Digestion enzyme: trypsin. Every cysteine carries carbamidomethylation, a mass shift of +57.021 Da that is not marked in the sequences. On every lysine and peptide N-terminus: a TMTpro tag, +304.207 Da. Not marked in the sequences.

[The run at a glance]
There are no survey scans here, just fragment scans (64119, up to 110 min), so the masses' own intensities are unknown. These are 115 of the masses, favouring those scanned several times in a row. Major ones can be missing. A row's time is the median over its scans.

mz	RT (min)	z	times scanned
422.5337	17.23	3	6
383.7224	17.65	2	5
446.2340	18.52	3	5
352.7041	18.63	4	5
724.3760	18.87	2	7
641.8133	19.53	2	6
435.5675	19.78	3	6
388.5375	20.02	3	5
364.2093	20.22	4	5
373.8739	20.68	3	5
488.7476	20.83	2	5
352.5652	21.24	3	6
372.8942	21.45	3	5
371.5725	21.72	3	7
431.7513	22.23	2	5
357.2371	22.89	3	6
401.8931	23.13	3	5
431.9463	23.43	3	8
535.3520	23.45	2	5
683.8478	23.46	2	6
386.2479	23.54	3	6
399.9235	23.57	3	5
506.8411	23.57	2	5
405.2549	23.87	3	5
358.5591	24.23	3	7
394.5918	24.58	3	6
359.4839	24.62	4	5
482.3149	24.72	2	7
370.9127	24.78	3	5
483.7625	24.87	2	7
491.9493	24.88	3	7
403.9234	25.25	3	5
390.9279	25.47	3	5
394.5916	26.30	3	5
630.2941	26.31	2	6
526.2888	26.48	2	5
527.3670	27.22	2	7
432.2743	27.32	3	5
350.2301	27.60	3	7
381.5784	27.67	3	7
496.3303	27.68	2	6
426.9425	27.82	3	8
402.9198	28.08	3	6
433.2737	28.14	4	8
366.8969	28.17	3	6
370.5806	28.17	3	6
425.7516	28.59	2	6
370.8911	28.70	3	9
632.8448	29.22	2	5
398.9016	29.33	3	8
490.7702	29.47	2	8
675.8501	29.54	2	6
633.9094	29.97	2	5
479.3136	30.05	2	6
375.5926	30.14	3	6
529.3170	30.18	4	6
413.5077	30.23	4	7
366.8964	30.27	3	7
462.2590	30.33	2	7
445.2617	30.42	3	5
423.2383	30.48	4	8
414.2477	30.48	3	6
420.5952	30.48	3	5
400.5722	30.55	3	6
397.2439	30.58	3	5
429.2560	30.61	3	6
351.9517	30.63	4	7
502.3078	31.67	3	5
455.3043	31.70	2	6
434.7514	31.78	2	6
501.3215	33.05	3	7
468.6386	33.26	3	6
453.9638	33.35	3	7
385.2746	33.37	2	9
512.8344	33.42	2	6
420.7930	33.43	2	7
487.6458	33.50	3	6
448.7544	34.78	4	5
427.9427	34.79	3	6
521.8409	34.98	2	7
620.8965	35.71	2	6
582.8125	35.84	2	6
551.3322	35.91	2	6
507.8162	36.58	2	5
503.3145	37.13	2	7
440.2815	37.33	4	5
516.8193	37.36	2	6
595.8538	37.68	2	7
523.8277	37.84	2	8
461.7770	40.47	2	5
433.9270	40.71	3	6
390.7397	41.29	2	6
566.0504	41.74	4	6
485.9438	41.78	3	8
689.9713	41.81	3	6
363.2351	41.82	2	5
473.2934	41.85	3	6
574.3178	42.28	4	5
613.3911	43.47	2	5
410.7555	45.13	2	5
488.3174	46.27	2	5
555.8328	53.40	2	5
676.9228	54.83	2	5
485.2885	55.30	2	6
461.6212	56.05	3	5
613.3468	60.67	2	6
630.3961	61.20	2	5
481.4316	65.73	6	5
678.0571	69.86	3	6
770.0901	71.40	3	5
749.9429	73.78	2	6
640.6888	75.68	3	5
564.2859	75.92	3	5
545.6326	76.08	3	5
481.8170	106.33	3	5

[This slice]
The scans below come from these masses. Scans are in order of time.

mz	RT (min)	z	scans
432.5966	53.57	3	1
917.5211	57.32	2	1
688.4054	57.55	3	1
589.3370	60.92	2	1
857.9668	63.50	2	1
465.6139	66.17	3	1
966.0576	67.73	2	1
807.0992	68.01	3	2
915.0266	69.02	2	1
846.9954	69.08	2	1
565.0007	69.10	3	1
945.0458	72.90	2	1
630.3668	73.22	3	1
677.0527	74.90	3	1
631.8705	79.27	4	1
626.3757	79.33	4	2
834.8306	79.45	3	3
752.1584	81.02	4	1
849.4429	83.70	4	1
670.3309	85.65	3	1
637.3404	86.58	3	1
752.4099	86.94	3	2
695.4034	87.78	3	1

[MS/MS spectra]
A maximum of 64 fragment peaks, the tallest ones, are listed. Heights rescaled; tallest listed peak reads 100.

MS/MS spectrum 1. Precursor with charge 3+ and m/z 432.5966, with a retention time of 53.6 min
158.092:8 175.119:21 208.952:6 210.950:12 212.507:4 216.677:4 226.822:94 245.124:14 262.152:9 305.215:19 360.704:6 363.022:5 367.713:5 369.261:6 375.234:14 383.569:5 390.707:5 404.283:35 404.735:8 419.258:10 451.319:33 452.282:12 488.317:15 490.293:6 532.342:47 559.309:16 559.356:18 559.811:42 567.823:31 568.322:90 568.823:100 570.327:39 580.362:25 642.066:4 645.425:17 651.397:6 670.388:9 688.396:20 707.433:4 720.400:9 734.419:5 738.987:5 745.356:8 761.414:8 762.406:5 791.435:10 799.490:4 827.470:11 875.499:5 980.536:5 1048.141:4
Best candidate: FREAILSR
Match confidence: firm, 99%
Peak identities: 175.119 [y1] | 262.152 [y2] | 375.234 [y3] | 488.317 [y4] | 559.356 [y5] | 688.396 [y6] | 452.282 [b1] | 404.735 [b4²⁺] | 158.092 [y1-NH3] | 245.124 [y2-NH3] | 670.388 [y6-H2O] | 827.470 [y7-NH3] | 720.400 [b3-NH3] | 360.704 [b3-NH3²⁺] | 791.435 [b4-NH3] | 305.215 [whole tag]

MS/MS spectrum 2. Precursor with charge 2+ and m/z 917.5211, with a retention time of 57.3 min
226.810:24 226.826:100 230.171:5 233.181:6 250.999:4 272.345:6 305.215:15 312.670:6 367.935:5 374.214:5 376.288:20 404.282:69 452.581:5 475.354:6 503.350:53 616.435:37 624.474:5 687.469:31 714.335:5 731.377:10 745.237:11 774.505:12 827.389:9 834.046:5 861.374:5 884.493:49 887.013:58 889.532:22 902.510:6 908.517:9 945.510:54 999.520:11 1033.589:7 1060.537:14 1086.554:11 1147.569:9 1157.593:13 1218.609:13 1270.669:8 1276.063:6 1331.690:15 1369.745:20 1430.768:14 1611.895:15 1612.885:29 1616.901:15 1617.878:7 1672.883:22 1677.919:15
Best candidate: VVLASNGSQVTVSP[Oxidation]R
Match confidence: speculative, 35%
Peak identities: 1060.537 [y10] | 1147.569 [y11] | 1218.609 [y12] | 1331.690 [y13] | 1430.768 [y14] | 404.282 [b1] | 503.350 [b2] | 616.435 [b3] | 687.469 [b4] | 774.505 [b5] | 376.288 [a1] | 475.354 [a2] | 908.517 [p-H2O²⁺] | 305.215 [whole tag]

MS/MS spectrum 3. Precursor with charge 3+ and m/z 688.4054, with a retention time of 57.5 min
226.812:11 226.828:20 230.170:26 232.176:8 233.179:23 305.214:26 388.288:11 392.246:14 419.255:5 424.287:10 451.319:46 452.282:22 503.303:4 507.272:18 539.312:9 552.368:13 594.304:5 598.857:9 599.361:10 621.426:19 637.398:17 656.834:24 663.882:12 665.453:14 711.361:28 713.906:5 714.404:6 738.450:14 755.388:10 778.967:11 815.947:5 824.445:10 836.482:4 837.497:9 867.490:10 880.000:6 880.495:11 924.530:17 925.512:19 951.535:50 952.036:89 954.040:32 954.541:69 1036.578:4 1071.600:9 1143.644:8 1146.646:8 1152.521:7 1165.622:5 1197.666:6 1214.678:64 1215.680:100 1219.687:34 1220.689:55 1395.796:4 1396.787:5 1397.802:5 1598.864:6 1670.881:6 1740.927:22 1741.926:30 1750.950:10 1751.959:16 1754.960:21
Best candidate: SDSGLKETWK
Match confidence: good, 90%
Peak identities: 451.319 [y1] | 637.398 [y2] | 738.450 [y3] | 867.490 [y4] | 778.967 [y8²⁺] | 836.482 [y9²⁺] | 392.246 [b1] | 507.272 [b2] | 594.304 [b3] | 598.857 [b6²⁺] | 713.906 [b8²⁺] | 305.214 [whole tag] | 599.361 [b6²⁺+i] | 714.404 [b8²⁺+i]
Likely interfering peptide: FSGDITK/2 at m/z 688.41, with 539.312 [b2] | 552.368 [y2] | 665.453 [y3] | 711.361 [b4] | 824.445 [b5] | 837.497 [y5] | 924.530 [y6]

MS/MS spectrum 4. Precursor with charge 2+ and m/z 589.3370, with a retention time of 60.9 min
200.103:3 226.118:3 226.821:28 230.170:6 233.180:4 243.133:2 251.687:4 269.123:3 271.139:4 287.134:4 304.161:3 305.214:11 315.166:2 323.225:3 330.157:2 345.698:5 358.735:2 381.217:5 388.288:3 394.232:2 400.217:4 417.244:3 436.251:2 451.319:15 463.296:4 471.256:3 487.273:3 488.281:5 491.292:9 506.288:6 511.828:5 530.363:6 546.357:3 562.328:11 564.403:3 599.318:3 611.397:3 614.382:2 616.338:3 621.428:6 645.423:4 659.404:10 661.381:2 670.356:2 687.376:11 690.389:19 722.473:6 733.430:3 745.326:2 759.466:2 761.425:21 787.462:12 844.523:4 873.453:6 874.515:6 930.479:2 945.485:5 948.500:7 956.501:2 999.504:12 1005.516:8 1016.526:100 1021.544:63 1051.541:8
Best candidate: WAQALER
Match confidence: firm, 99%
Peak identities: 304.161 [y2] | 417.244 [y3] | 488.281 [y4] | 616.338 [y5] | 687.376 [y6] | 491.292 [b1] | 562.328 [b2] | 690.389 [b3] | 761.425 [b4] | 874.515 [b5] | 287.134 [y2-NH3] | 400.217 [y3-NH3] | 471.256 [y4-NH3] | 599.318 [y5-NH3] | 670.356 [y6-NH3] | 463.296 [a1] | 733.430 [a4] | 271.139 [internal AQA] | 305.214 [whole tag]

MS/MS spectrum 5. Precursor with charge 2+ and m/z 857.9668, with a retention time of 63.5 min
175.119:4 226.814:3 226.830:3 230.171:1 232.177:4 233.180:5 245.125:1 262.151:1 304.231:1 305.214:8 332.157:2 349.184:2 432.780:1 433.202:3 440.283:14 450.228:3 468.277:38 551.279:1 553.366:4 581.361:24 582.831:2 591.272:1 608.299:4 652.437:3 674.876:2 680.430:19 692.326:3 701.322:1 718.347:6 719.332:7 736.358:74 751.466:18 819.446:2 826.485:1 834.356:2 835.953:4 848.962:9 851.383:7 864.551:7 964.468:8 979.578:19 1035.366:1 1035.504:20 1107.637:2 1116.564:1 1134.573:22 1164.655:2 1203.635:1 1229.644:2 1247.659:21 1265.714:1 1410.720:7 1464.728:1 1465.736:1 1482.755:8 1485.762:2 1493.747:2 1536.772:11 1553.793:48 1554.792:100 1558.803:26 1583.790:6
Best candidate: YIVALDQGTTSSR
Match confidence: firm, 99%
Peak identities: 175.119 [y1] | 262.151 [y2] | 349.184 [y3] | 450.228 [y4] | 551.279 [y5] | 608.299 [y6] | 736.358 [y7] | 851.383 [y8] | 964.468 [y9] | 1035.504 [y10] | 1134.573 [y11] | 1247.659 [y12] | 468.277 [b1] | 581.361 [b2] | 680.430 [b3] | 751.466 [b4] | 864.551 [b5] | 979.578 [b6] | 1107.637 [b7] | 1164.655 [b8] | 1265.714 [b9] | 245.125 [y2-NH3] | 332.157 [y3-NH3] | 433.202 [y4-NH3] | 591.272 [y6-NH3] | 718.347 [y7-H2O] | 719.332 [y7-NH3] | 834.356 [y8-NH3] | 1116.564 [y11-H2O] | 1229.644 [y12-H2O] | 440.283 [a1] | 553.366 [a2] | 652.437 [a3] | 848.962 [p-H2O²⁺] | 305.214 [whole tag]

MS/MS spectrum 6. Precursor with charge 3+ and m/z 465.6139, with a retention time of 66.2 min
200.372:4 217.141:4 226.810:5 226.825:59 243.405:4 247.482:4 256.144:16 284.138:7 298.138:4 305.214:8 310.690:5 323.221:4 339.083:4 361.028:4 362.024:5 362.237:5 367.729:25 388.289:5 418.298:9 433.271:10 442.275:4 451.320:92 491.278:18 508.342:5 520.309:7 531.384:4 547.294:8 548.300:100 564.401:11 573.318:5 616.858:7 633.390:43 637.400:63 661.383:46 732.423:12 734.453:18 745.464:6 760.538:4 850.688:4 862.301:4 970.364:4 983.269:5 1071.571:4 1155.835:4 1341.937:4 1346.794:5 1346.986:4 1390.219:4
Best candidate: GEGIPWK
Match confidence: firm, 99%
Peak identities: 451.320 [y1] | 637.400 [y2] | 734.453 [y3] | 367.729 [y3²⁺] | 362.237 [b1] | 491.278 [b2] | 548.300 [b3] | 661.383 [b4] | 310.690 [y2-NH3²⁺] | 520.309 [a3] | 633.390 [a4] | 256.144 [internal PW-CO] | 284.138 [internal PW] | 305.214 [whole tag]

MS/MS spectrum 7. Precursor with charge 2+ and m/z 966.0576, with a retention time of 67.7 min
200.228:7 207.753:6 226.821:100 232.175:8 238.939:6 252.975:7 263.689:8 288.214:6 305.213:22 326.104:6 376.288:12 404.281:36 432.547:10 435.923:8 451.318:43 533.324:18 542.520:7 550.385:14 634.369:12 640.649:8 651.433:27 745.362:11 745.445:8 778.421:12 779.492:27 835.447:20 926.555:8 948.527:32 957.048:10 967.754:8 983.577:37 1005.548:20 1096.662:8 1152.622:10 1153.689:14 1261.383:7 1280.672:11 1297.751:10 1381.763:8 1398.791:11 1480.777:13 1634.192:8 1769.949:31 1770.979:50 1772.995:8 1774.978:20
Best candidate: VETGSGIGFGATVK
Match confidence: firm, 99%
Peak identities: 451.318 [y1] | 550.385 [y2] | 651.433 [y3] | 779.492 [y5] | 926.555 [y6] | 983.577 [y7] | 1096.662 [y8] | 1153.689 [y9] | 1297.751 [y11] | 1398.791 [y12] | 404.281 [b1] | 533.324 [b2] | 634.369 [b3] | 778.421 [b5] | 835.447 [b6] | 948.527 [b7] | 1005.548 [b8] | 1152.622 [b9] | 1280.672 [b11] | 1480.777 [b13] | 1381.763 [y12-NH3] | 376.288 [a1] | 957.048 [p-H2O²⁺] | 305.213 [whole tag]

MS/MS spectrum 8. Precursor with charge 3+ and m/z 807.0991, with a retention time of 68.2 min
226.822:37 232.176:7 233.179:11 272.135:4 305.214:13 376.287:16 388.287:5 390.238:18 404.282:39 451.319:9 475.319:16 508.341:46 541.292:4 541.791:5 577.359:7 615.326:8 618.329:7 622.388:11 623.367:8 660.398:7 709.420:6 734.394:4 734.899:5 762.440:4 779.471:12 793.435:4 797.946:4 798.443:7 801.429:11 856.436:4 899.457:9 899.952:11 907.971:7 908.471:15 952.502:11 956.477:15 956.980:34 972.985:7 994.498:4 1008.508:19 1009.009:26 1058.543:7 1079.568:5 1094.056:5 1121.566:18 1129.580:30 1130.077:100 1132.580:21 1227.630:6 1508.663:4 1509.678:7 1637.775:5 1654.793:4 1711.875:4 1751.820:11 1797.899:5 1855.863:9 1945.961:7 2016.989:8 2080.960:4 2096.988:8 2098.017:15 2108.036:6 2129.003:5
Best candidate: VAFSGGEFQLNADRDGK
Match confidence: firm, 99%
Peak identities: 451.319 [y1] | 508.341 [y2] | 623.367 [y3] | 779.471 [y4] | 390.238 [y4²⁺] | 1079.568 [y7] | 734.394 [y10²⁺] | 1797.899 [y14] | 899.457 [y14²⁺] | 972.985 [y15²⁺] | 1008.508 [y16²⁺] | 404.282 [b1] | 475.319 [b2] | 622.388 [b3] | 709.420 [b4] | 952.502 [b7] | 1227.630 [b9] | 956.477 [b15²⁺] | 762.440 [y4-NH3] | 376.287 [a1] | 801.429 [p-NH3³⁺] | 305.214 [whole tag] | 734.899 [y10²⁺+i] | 899.952 [y14²⁺+i] | 956.980 [b15²⁺+i] | 1009.009 [y16²⁺+i]

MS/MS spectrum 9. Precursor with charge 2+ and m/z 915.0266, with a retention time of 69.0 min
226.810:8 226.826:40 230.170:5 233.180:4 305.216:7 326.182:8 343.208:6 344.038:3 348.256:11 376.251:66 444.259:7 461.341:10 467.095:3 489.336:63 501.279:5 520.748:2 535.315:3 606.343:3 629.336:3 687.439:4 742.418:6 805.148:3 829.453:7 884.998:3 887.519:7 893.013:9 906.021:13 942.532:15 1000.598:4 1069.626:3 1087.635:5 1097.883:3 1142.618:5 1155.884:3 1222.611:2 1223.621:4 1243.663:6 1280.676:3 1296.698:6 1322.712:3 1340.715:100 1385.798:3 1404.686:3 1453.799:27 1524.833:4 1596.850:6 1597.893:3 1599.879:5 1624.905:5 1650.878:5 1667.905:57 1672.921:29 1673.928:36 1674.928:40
Best candidate: ALPTAELSLQGTPAR
Match confidence: firm, 99%
Peak identities: 343.208 [y3] | 444.259 [y4] | 501.279 [y5] | 629.336 [y6] | 742.418 [y7] | 829.453 [y8] | 942.532 [y9] | 1142.618 [y11] | 1243.663 [y12] | 1340.715 [y13] | 1453.799 [y14] | 376.251 [b1] | 489.336 [b2] | 687.439 [b4] | 887.519 [b6] | 1000.598 [b7] | 1087.635 [b8] | 1385.798 [b11] | 326.182 [y3-NH3] | 1322.712 [y13-H2O] | 1069.626 [b8-H2O] | 348.256 [a1] | 461.341 [a2] | 906.021 [p-H2O²⁺] | 305.216 [whole tag]

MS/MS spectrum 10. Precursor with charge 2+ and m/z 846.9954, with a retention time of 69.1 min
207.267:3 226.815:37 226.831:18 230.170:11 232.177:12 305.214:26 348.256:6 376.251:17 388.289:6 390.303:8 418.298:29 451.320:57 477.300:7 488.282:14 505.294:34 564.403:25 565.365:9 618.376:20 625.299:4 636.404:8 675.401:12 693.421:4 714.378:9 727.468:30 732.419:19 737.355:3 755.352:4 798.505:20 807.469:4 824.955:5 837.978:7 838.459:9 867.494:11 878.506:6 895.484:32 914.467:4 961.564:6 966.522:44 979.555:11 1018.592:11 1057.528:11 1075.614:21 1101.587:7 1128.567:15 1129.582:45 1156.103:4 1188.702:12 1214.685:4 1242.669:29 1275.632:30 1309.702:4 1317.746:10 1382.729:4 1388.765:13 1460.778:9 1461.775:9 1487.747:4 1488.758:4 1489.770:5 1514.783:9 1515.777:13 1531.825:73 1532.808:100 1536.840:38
Best candidate: AELGGYAYIK
Match confidence: firm, 99%
Peak identities: 451.320 [y1] | 564.403 [y2] | 727.468 [y3] | 798.505 [y4] | 961.564 [y5] | 1018.592 [y6] | 1075.614 [y7] | 1188.702 [y8] | 1317.746 [y9] | 376.251 [b1] | 505.294 [b2] | 618.376 [b3] | 675.401 [b4] | 732.419 [b5] | 895.484 [b6] | 966.522 [b7] | 1129.582 [b8] | 1242.669 [b9] | 348.256 [a1] | 477.300 [a2] | 867.494 [a6] | 1101.587 [a8] | 305.214 [whole tag]

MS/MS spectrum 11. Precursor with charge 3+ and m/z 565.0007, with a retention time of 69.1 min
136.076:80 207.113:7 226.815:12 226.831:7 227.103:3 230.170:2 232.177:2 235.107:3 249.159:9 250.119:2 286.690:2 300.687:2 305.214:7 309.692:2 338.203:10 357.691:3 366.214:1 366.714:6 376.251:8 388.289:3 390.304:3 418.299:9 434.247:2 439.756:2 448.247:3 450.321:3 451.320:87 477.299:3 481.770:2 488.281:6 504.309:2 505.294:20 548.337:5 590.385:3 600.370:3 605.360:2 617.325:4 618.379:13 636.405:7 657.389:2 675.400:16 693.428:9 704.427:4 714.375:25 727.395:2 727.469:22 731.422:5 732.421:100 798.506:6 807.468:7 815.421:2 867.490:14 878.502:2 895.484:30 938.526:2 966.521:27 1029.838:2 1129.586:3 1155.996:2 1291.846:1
The same neutral mass as scan 10, in a different charge state and at about the same time. Shared peaks include that scan's b4, b5, b6, b7, b8, y1, y3 and y4.
Best candidate: AELGGYAYIK
Match confidence: firm, 99%
Peak identities: 451.320 [y1] | 727.469 [y3] | 798.506 [y4] | 376.251 [b1] | 505.294 [b2] | 618.379 [b3] | 675.400 [b4] | 732.421 [b5] | 895.484 [b6] | 966.521 [b7] | 1129.586 [b8] | 600.370 [b3-H2O] | 657.389 [b4-H2O] | 477.299 [a2] | 590.385 [a3] | 704.427 [a5] | 867.490 [a6] | 938.526 [a7] | 207.113 [internal YA-CO] | 235.107 [internal YA] | 136.076 [Y immonium] | 305.214 [whole tag]

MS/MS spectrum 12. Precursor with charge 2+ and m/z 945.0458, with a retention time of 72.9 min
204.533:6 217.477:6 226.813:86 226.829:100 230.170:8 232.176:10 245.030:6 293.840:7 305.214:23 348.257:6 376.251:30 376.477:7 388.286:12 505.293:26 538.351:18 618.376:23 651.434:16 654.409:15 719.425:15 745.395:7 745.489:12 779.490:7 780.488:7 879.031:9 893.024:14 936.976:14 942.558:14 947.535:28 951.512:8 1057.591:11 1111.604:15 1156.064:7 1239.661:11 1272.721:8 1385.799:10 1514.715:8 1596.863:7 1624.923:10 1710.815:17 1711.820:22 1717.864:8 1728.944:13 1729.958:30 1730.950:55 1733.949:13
Best candidate: AEITLDYQLKS
Match confidence: firm, 99%
Peak identities: 538.351 [y2] | 651.434 [y3] | 779.490 [y4] | 942.558 [y5] | 1057.591 [y6] | 376.251 [b1] | 505.293 [b2] | 618.376 [b3] | 719.425 [b4] | 947.535 [b6] | 348.257 [a1] | 305.214 [whole tag] | 780.488 [y4+i]

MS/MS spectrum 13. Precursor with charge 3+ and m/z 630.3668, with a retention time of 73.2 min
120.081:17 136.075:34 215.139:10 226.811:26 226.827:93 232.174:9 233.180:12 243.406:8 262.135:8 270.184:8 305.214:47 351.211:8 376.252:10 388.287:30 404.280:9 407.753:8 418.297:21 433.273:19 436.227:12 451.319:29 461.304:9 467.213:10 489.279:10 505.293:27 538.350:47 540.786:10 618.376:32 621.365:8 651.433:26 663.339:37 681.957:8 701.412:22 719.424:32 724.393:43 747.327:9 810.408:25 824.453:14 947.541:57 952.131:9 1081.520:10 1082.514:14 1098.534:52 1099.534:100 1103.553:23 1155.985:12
Same neutral mass as scan 12, at another charge and at about the same time. The peaks in common include that scan's b1, b2, b3, b4, b6, y2 and y3.
Best candidate: AEITLDYQLKS
Match confidence: firm, 99%
Peak identities: 538.350 [y2] | 651.433 [y3] | 376.252 [b1] | 505.293 [b2] | 618.376 [b3] | 719.424 [b4] | 947.541 [b6] | 701.412 [b4-H2O] | 136.075 [Y immonium] | 305.214 [whole tag]

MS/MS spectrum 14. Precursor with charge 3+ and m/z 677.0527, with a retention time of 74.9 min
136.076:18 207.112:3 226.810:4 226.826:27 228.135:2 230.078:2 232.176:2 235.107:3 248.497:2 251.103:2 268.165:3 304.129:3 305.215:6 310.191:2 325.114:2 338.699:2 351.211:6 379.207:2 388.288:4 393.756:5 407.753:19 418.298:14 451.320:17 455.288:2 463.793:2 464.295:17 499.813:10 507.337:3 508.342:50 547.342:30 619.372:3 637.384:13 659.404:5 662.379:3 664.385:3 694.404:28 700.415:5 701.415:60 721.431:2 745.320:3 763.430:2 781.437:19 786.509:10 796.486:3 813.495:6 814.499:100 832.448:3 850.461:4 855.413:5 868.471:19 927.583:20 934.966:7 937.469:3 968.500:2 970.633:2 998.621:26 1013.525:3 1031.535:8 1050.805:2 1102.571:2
Best candidate: IEPGLLAYSSGEGK
Match confidence: firm, 99%
Peak identities: 451.320 [y1] | 508.342 [y2] | 637.384 [y3] | 694.404 [y4] | 781.437 [y5] | 868.471 [y6] | 1031.535 [y7] | 1102.571 [y8] | 418.298 [b1] | 547.342 [b2] | 701.415 [b4] | 814.499 [b5] | 927.583 [b6] | 998.621 [b7] | 619.372 [y3-H2O] | 310.191 [y3-H2O²⁺] | 338.699 [y4-H2O²⁺] | 763.430 [y5-H2O] | 850.461 [y6-H2O] | 1013.525 [y7-H2O] | 796.486 [b5-H2O] | 786.509 [a5] | 970.633 [a7] | 207.112 [internal AY-CO] | 235.107 [internal AY] | 251.103 [internal YS] | 268.165 [internal PGL] | 136.076 [Y immonium] | 305.215 [whole tag]

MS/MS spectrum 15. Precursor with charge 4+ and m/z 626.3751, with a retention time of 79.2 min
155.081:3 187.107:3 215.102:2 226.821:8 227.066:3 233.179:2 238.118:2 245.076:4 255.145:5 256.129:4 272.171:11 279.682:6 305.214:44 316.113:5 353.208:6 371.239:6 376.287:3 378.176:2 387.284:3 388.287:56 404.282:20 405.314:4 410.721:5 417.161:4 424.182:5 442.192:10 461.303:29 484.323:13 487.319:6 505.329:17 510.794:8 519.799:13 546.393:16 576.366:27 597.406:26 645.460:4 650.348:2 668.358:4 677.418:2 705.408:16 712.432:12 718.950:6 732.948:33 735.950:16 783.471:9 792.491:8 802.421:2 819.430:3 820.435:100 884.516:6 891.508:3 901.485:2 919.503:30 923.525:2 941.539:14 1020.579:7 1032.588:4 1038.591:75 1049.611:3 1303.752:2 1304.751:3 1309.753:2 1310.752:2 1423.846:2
Best candidate: VTAEDVLKPGTADILVPR
Match confidence: firm, 99%
Peak identities: 272.171 [y2] | 371.239 [y3] | 484.323 [y4] | 597.406 [y5] | 712.432 [y6] | 783.471 [y7] | 884.516 [y8] | 941.539 [y9] | 1038.591 [y10] | 519.799 [y10²⁺] | 735.950 [y11²⁺] | 792.491 [y12²⁺] | 404.282 [b1] | 505.329 [b2] | 576.366 [b3] | 705.408 [b4] | 820.435 [b5] | 919.503 [b6] | 1032.588 [b7] | 732.948 [b8²⁺] | 255.145 [y2-NH3] | 923.525 [y9-H2O] | 1020.579 [y10-H2O] | 510.794 [y10-H2O²⁺] | 487.319 [b2-H2O] | 802.421 [b5-H2O] | 901.485 [b6-H2O] | 376.287 [a1] | 677.418 [a4] | 891.508 [a6] | 155.081 [internal PG] | 187.107 [internal DV-CO] | 215.102 [internal DV] | 227.066 [internal ED-H2O] | 238.118 [internal PGT-H2O] | 245.076 [internal ED] | 256.129 [internal PGT] | 316.113 [internal AED] | 417.161 [internal TAED] | 442.192 [internal PGTAD] | 546.393 [internal LK] | 645.460 [internal VLK] | 305.214 [whole tag]

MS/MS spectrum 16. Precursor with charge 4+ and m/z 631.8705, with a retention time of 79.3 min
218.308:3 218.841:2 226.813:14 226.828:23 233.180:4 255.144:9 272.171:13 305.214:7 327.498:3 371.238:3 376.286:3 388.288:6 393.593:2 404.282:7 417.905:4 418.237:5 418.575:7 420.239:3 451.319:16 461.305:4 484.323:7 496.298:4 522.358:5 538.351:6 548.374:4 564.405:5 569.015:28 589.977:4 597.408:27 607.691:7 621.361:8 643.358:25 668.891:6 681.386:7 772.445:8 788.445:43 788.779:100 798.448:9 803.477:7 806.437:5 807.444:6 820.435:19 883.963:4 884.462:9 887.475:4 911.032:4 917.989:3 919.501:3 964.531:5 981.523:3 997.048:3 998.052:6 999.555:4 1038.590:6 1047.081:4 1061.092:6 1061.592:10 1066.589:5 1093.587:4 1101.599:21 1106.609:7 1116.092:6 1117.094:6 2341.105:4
Best candidate: VTAEDVLKPGTADILVPR with a sodium ion in place of a proton (+21.982 Da); the site is not settled
Match confidence: tentative, 40%
Peak identities: 272.171 [y2] | 371.238 [y3] | 484.323 [y4] | 597.408 [y5] | 803.477 [y12²⁺] | 569.015 [y13³⁺] | 1061.092 [y17²⁺] | 404.282 [b1] | 820.435 [b5] | 919.501 [b6] | 964.531 [b13²⁺] | 255.144 [y2-NH3] | 376.286 [a1] | 548.374 [a3] | 305.214 [whole tag] | 1061.592 [y17²⁺+i]

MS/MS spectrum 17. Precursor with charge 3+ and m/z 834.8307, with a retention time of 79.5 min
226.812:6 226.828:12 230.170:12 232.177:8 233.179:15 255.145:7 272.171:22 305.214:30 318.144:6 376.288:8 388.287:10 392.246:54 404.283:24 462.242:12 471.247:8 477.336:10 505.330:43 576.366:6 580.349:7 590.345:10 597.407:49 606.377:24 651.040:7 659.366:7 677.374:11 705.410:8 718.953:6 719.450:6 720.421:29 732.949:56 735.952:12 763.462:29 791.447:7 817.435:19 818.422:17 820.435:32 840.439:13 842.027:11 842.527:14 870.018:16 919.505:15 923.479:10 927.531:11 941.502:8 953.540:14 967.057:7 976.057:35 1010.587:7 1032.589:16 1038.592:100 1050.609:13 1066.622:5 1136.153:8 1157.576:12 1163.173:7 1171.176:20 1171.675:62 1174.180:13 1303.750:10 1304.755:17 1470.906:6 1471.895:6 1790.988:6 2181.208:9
The same neutral mass as scan 15, in a different charge state and at about the same time. Shared peaks include scan 15's b5, b6, b7, b8²⁺, y2, y5, y10 and y11²⁺.
Best candidate: VTAEDVLKPGTADILVPR
Match confidence: firm, 99%
Peak identities: 272.171 [y2] | 597.407 [y5] | 1038.592 [y10] | 1470.906 [y11] | 735.952 [y11²⁺] | 842.027 [y13²⁺] | 404.283 [b1] | 505.330 [b2] | 576.366 [b3] | 705.410 [b4] | 820.435 [b5] | 919.505 [b6] | 1032.589 [b7] | 732.949 [b8²⁺] | 953.540 [b13²⁺] | 1066.622 [b15²⁺] | 255.145 [y2-NH3] | 376.288 [a1] | 477.336 [a2] | 305.214 [whole tag] | 842.527 [y13²⁺+i]

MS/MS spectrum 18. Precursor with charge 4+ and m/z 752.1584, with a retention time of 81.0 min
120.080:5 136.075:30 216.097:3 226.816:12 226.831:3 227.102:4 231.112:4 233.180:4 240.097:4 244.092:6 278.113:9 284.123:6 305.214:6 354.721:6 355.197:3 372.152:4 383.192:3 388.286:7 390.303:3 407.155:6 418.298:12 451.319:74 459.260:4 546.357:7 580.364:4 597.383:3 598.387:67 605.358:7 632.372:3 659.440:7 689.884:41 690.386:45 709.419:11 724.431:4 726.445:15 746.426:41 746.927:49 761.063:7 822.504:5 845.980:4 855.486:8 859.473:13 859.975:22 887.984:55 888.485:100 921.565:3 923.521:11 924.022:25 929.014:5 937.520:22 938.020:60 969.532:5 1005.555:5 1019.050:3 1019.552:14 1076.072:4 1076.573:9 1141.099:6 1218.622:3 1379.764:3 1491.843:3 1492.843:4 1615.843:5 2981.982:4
Best candidate: IQLYVARDDLPEGVYNEQFK
Match confidence: firm, 99%
Peak identities: 451.319 [y1] | 598.387 [y2] | 726.445 [y3] | 855.486 [y4] | 969.532 [y5] | 418.298 [b1] | 546.357 [b2] | 659.440 [b3] | 822.504 [b4] | 921.565 [b5] | 632.372 [b8²⁺] | 689.884 [b9²⁺] | 1491.843 [b10] | 746.426 [b10²⁺] | 859.473 [b12²⁺] | 887.984 [b13²⁺] | 937.520 [b14²⁺] | 1019.050 [b15²⁺] | 1076.072 [b16²⁺] | 709.419 [y3-NH3] | 929.014 [b14-NH3²⁺] | 390.303 [a1] | 216.097 [internal NE-CO] | 227.102 [internal PE] | 244.092 [internal NE] | 278.113 [internal YN] | 284.123 [internal PEG] | 372.152 [internal NEQ] | 383.192 [internal PEGV] | 407.155 [internal YNE] | 120.080 [F immonium] | 136.075 [Y immonium] | 305.214 [whole tag] | 690.386 [b9²⁺+i] | 746.927 [b10²⁺+i] | 859.975 [b12²⁺+i] | 888.485 [b13²⁺+i] | 1076.573 [b16²⁺+i] | 1492.843 [b10+i]

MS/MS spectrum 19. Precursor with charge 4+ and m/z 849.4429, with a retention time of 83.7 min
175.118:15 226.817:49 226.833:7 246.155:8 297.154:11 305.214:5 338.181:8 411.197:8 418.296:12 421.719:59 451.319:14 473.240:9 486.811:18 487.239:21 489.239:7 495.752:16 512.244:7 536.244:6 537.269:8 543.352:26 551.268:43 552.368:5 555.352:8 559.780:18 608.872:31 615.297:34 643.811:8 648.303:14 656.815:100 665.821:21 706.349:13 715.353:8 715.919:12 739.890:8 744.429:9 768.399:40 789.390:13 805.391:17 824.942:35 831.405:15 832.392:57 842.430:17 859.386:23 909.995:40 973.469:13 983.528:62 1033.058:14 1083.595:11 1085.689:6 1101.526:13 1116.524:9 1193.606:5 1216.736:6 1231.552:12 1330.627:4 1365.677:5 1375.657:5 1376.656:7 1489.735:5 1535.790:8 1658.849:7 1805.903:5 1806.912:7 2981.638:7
Best candidate: IHN[Deamidated]GDMQQTVFGILGINEEEQREK
Match confidence: good, 95%
Peak identities: 451.319 [y1] | 1365.677 [y8] | 739.890 [y9²⁺] | 1535.790 [y10] | 768.399 [y10²⁺] | 824.942 [y11²⁺] | 909.995 [y13²⁺] | 983.528 [y14²⁺] | 1033.058 [y15²⁺] | 1083.595 [y16²⁺] | 418.296 [b1] | 555.352 [b2] | 842.430 [b5] | 421.719 [b5²⁺] | 973.469 [b6] | 487.239 [b6²⁺] | 1101.526 [b7] | 551.268 [b7²⁺] | 615.297 [b8²⁺] | 1330.627 [b9] | 665.821 [b9²⁺] | 715.353 [b10²⁺] | 656.815 [b9-H2O²⁺] | 706.349 [b10-H2O²⁺] | 305.214 [whole tag]

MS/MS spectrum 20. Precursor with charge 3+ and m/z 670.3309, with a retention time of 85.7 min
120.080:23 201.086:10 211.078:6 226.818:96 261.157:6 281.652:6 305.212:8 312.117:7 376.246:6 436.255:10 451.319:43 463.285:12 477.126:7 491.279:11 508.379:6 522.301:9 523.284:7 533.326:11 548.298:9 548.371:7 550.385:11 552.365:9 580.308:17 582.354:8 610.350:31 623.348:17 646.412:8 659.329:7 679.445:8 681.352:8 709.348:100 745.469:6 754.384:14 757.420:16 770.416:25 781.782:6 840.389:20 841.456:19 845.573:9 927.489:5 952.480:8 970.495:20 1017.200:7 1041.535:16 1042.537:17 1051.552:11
Best candidate: MSGEMQAEAFTSFLR
Match confidence: firm, 99%
Peak identities: 522.301 [y4] | 623.348 [y5] | 770.416 [y6] | 841.456 [y7] | 970.495 [y8] | 1041.535 [y9] | 436.255 [b1] | 523.284 [b2] | 580.308 [b3] | 709.348 [b4] | 840.389 [b5] | 952.480 [y8-H2O] | 681.352 [a4] | 201.086 [internal AE] | 261.157 [internal FL] | 120.080 [F immonium] | 305.212 [whole tag] | 1042.537 [y9+i]

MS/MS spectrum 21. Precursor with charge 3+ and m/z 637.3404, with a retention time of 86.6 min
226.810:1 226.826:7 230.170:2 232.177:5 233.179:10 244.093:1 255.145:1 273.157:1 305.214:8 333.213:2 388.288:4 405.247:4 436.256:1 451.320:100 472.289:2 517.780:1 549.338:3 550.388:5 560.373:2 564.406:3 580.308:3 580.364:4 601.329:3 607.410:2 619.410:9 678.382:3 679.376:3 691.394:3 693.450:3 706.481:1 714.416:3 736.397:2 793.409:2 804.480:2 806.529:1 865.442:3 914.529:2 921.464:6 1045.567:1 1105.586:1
Best candidate: GSMVGEMSLLESLPR
Match confidence: good, 90%
Peak identities: 472.289 [y4] | 601.329 [y5] | 714.416 [y6] | 914.529 [y8] | 1045.567 [y9] | 580.308 [b3] | 679.376 [b4] | 736.397 [b5] | 865.442 [b6] | 255.145 [y2-NH3] | 405.247 [y7-H2O²⁺] | 305.214 [whole tag]

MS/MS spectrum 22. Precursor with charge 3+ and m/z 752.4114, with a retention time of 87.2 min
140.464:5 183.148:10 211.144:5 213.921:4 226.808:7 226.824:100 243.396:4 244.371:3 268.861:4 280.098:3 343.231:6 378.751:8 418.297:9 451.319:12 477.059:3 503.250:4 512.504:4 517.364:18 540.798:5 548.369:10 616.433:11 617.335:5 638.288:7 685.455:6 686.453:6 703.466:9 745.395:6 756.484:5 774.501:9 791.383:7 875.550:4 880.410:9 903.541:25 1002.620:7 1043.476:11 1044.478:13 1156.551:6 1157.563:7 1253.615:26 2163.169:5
Best candidate: LVVSAEVPLYEIYQGDR
Match confidence: firm, 99%
Peak identities: 638.288 [y5] | 880.410 [y7] | 1043.476 [y8] | 1156.551 [y9] | 1253.615 [y10] | 418.297 [b1] | 517.364 [b2] | 616.433 [b3] | 703.466 [b4] | 774.501 [b5] | 903.541 [b6] | 1002.620 [b7] | 685.455 [b4-H2O] | 756.484 [b5-H2O] | 875.550 [a6] | 503.250 [internal PLYE] | 1044.478 [y8+i] | 1157.563 [y9+i]

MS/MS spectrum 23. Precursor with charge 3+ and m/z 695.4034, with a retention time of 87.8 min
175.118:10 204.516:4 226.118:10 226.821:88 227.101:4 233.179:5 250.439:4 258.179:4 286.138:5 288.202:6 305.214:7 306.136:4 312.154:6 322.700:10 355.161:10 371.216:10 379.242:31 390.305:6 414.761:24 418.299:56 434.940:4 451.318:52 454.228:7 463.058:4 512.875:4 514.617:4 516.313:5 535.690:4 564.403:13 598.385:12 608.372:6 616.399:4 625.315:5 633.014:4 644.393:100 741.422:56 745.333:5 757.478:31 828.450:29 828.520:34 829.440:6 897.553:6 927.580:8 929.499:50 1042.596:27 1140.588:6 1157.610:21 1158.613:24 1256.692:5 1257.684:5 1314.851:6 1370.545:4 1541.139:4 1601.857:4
Best candidate: LPELAVDLTSPQEVIR
Match confidence: firm, 99%
Peak identities: 175.118 [y1] | 288.202 [y2] | 516.313 [y4] | 741.422 [y6] | 371.216 [y6²⁺] | 828.450 [y7] | 929.499 [y8] | 1157.610 [y10] | 1256.692 [y11] | 418.299 [b1] | 644.393 [b3] | 757.478 [b4] | 828.520 [b5] | 927.580 [b6] | 1042.596 [b7] | 1140.588 [y10-NH3] | 390.305 [a1] | 616.399 [a3] | 226.118 [internal PQ] | 227.101 [internal PE] | 286.138 [internal AVD] | 355.161 [internal PQE] | 454.228 [internal PQEV] | 625.315 [internal PELAVD] | 305.214 [whole tag] | 1158.613 [y10+i]

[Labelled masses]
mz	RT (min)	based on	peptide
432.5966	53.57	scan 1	FREAILSR
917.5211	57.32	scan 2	VVLASNGSQVTVSP[Oxidation]R (only a guess)
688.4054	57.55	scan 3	SDSGLKETWK
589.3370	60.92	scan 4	WAQALER
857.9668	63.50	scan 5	YIVALDQGTTSSR
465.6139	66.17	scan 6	GEGIPWK
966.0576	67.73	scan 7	VETGSGIGFGATVK
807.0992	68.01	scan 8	VAFSGGEFQLNADRDGK
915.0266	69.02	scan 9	ALPTAELSLQGTPAR
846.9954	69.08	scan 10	AELGGYAYIK
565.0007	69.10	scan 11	AELGGYAYIK
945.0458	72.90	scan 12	AEITLDYQLKS
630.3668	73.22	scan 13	AEITLDYQLKS
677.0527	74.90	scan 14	IEPGLLAYSSGEGK
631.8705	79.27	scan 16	VTAEDVLKPGTADILVPR with a sodium ion in place of a proton (+21.982 Da) (unlocalised) (only a guess)
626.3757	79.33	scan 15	VTAEDVLKPGTADILVPR
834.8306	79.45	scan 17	VTAEDVLKPGTADILVPR
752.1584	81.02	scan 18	IQLYVARDDLPEGVYNEQFK
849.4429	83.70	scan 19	IHN[Deamidated]GDMQQTVFGILGINEEEQREK
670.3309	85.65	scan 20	MSGEMQAEAFTSFLR
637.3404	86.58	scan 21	GSMVGEMSLLESLPR
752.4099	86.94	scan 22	LVVSAEVPLYEIYQGDR
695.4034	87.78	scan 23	LPELAVDLTSPQEVIR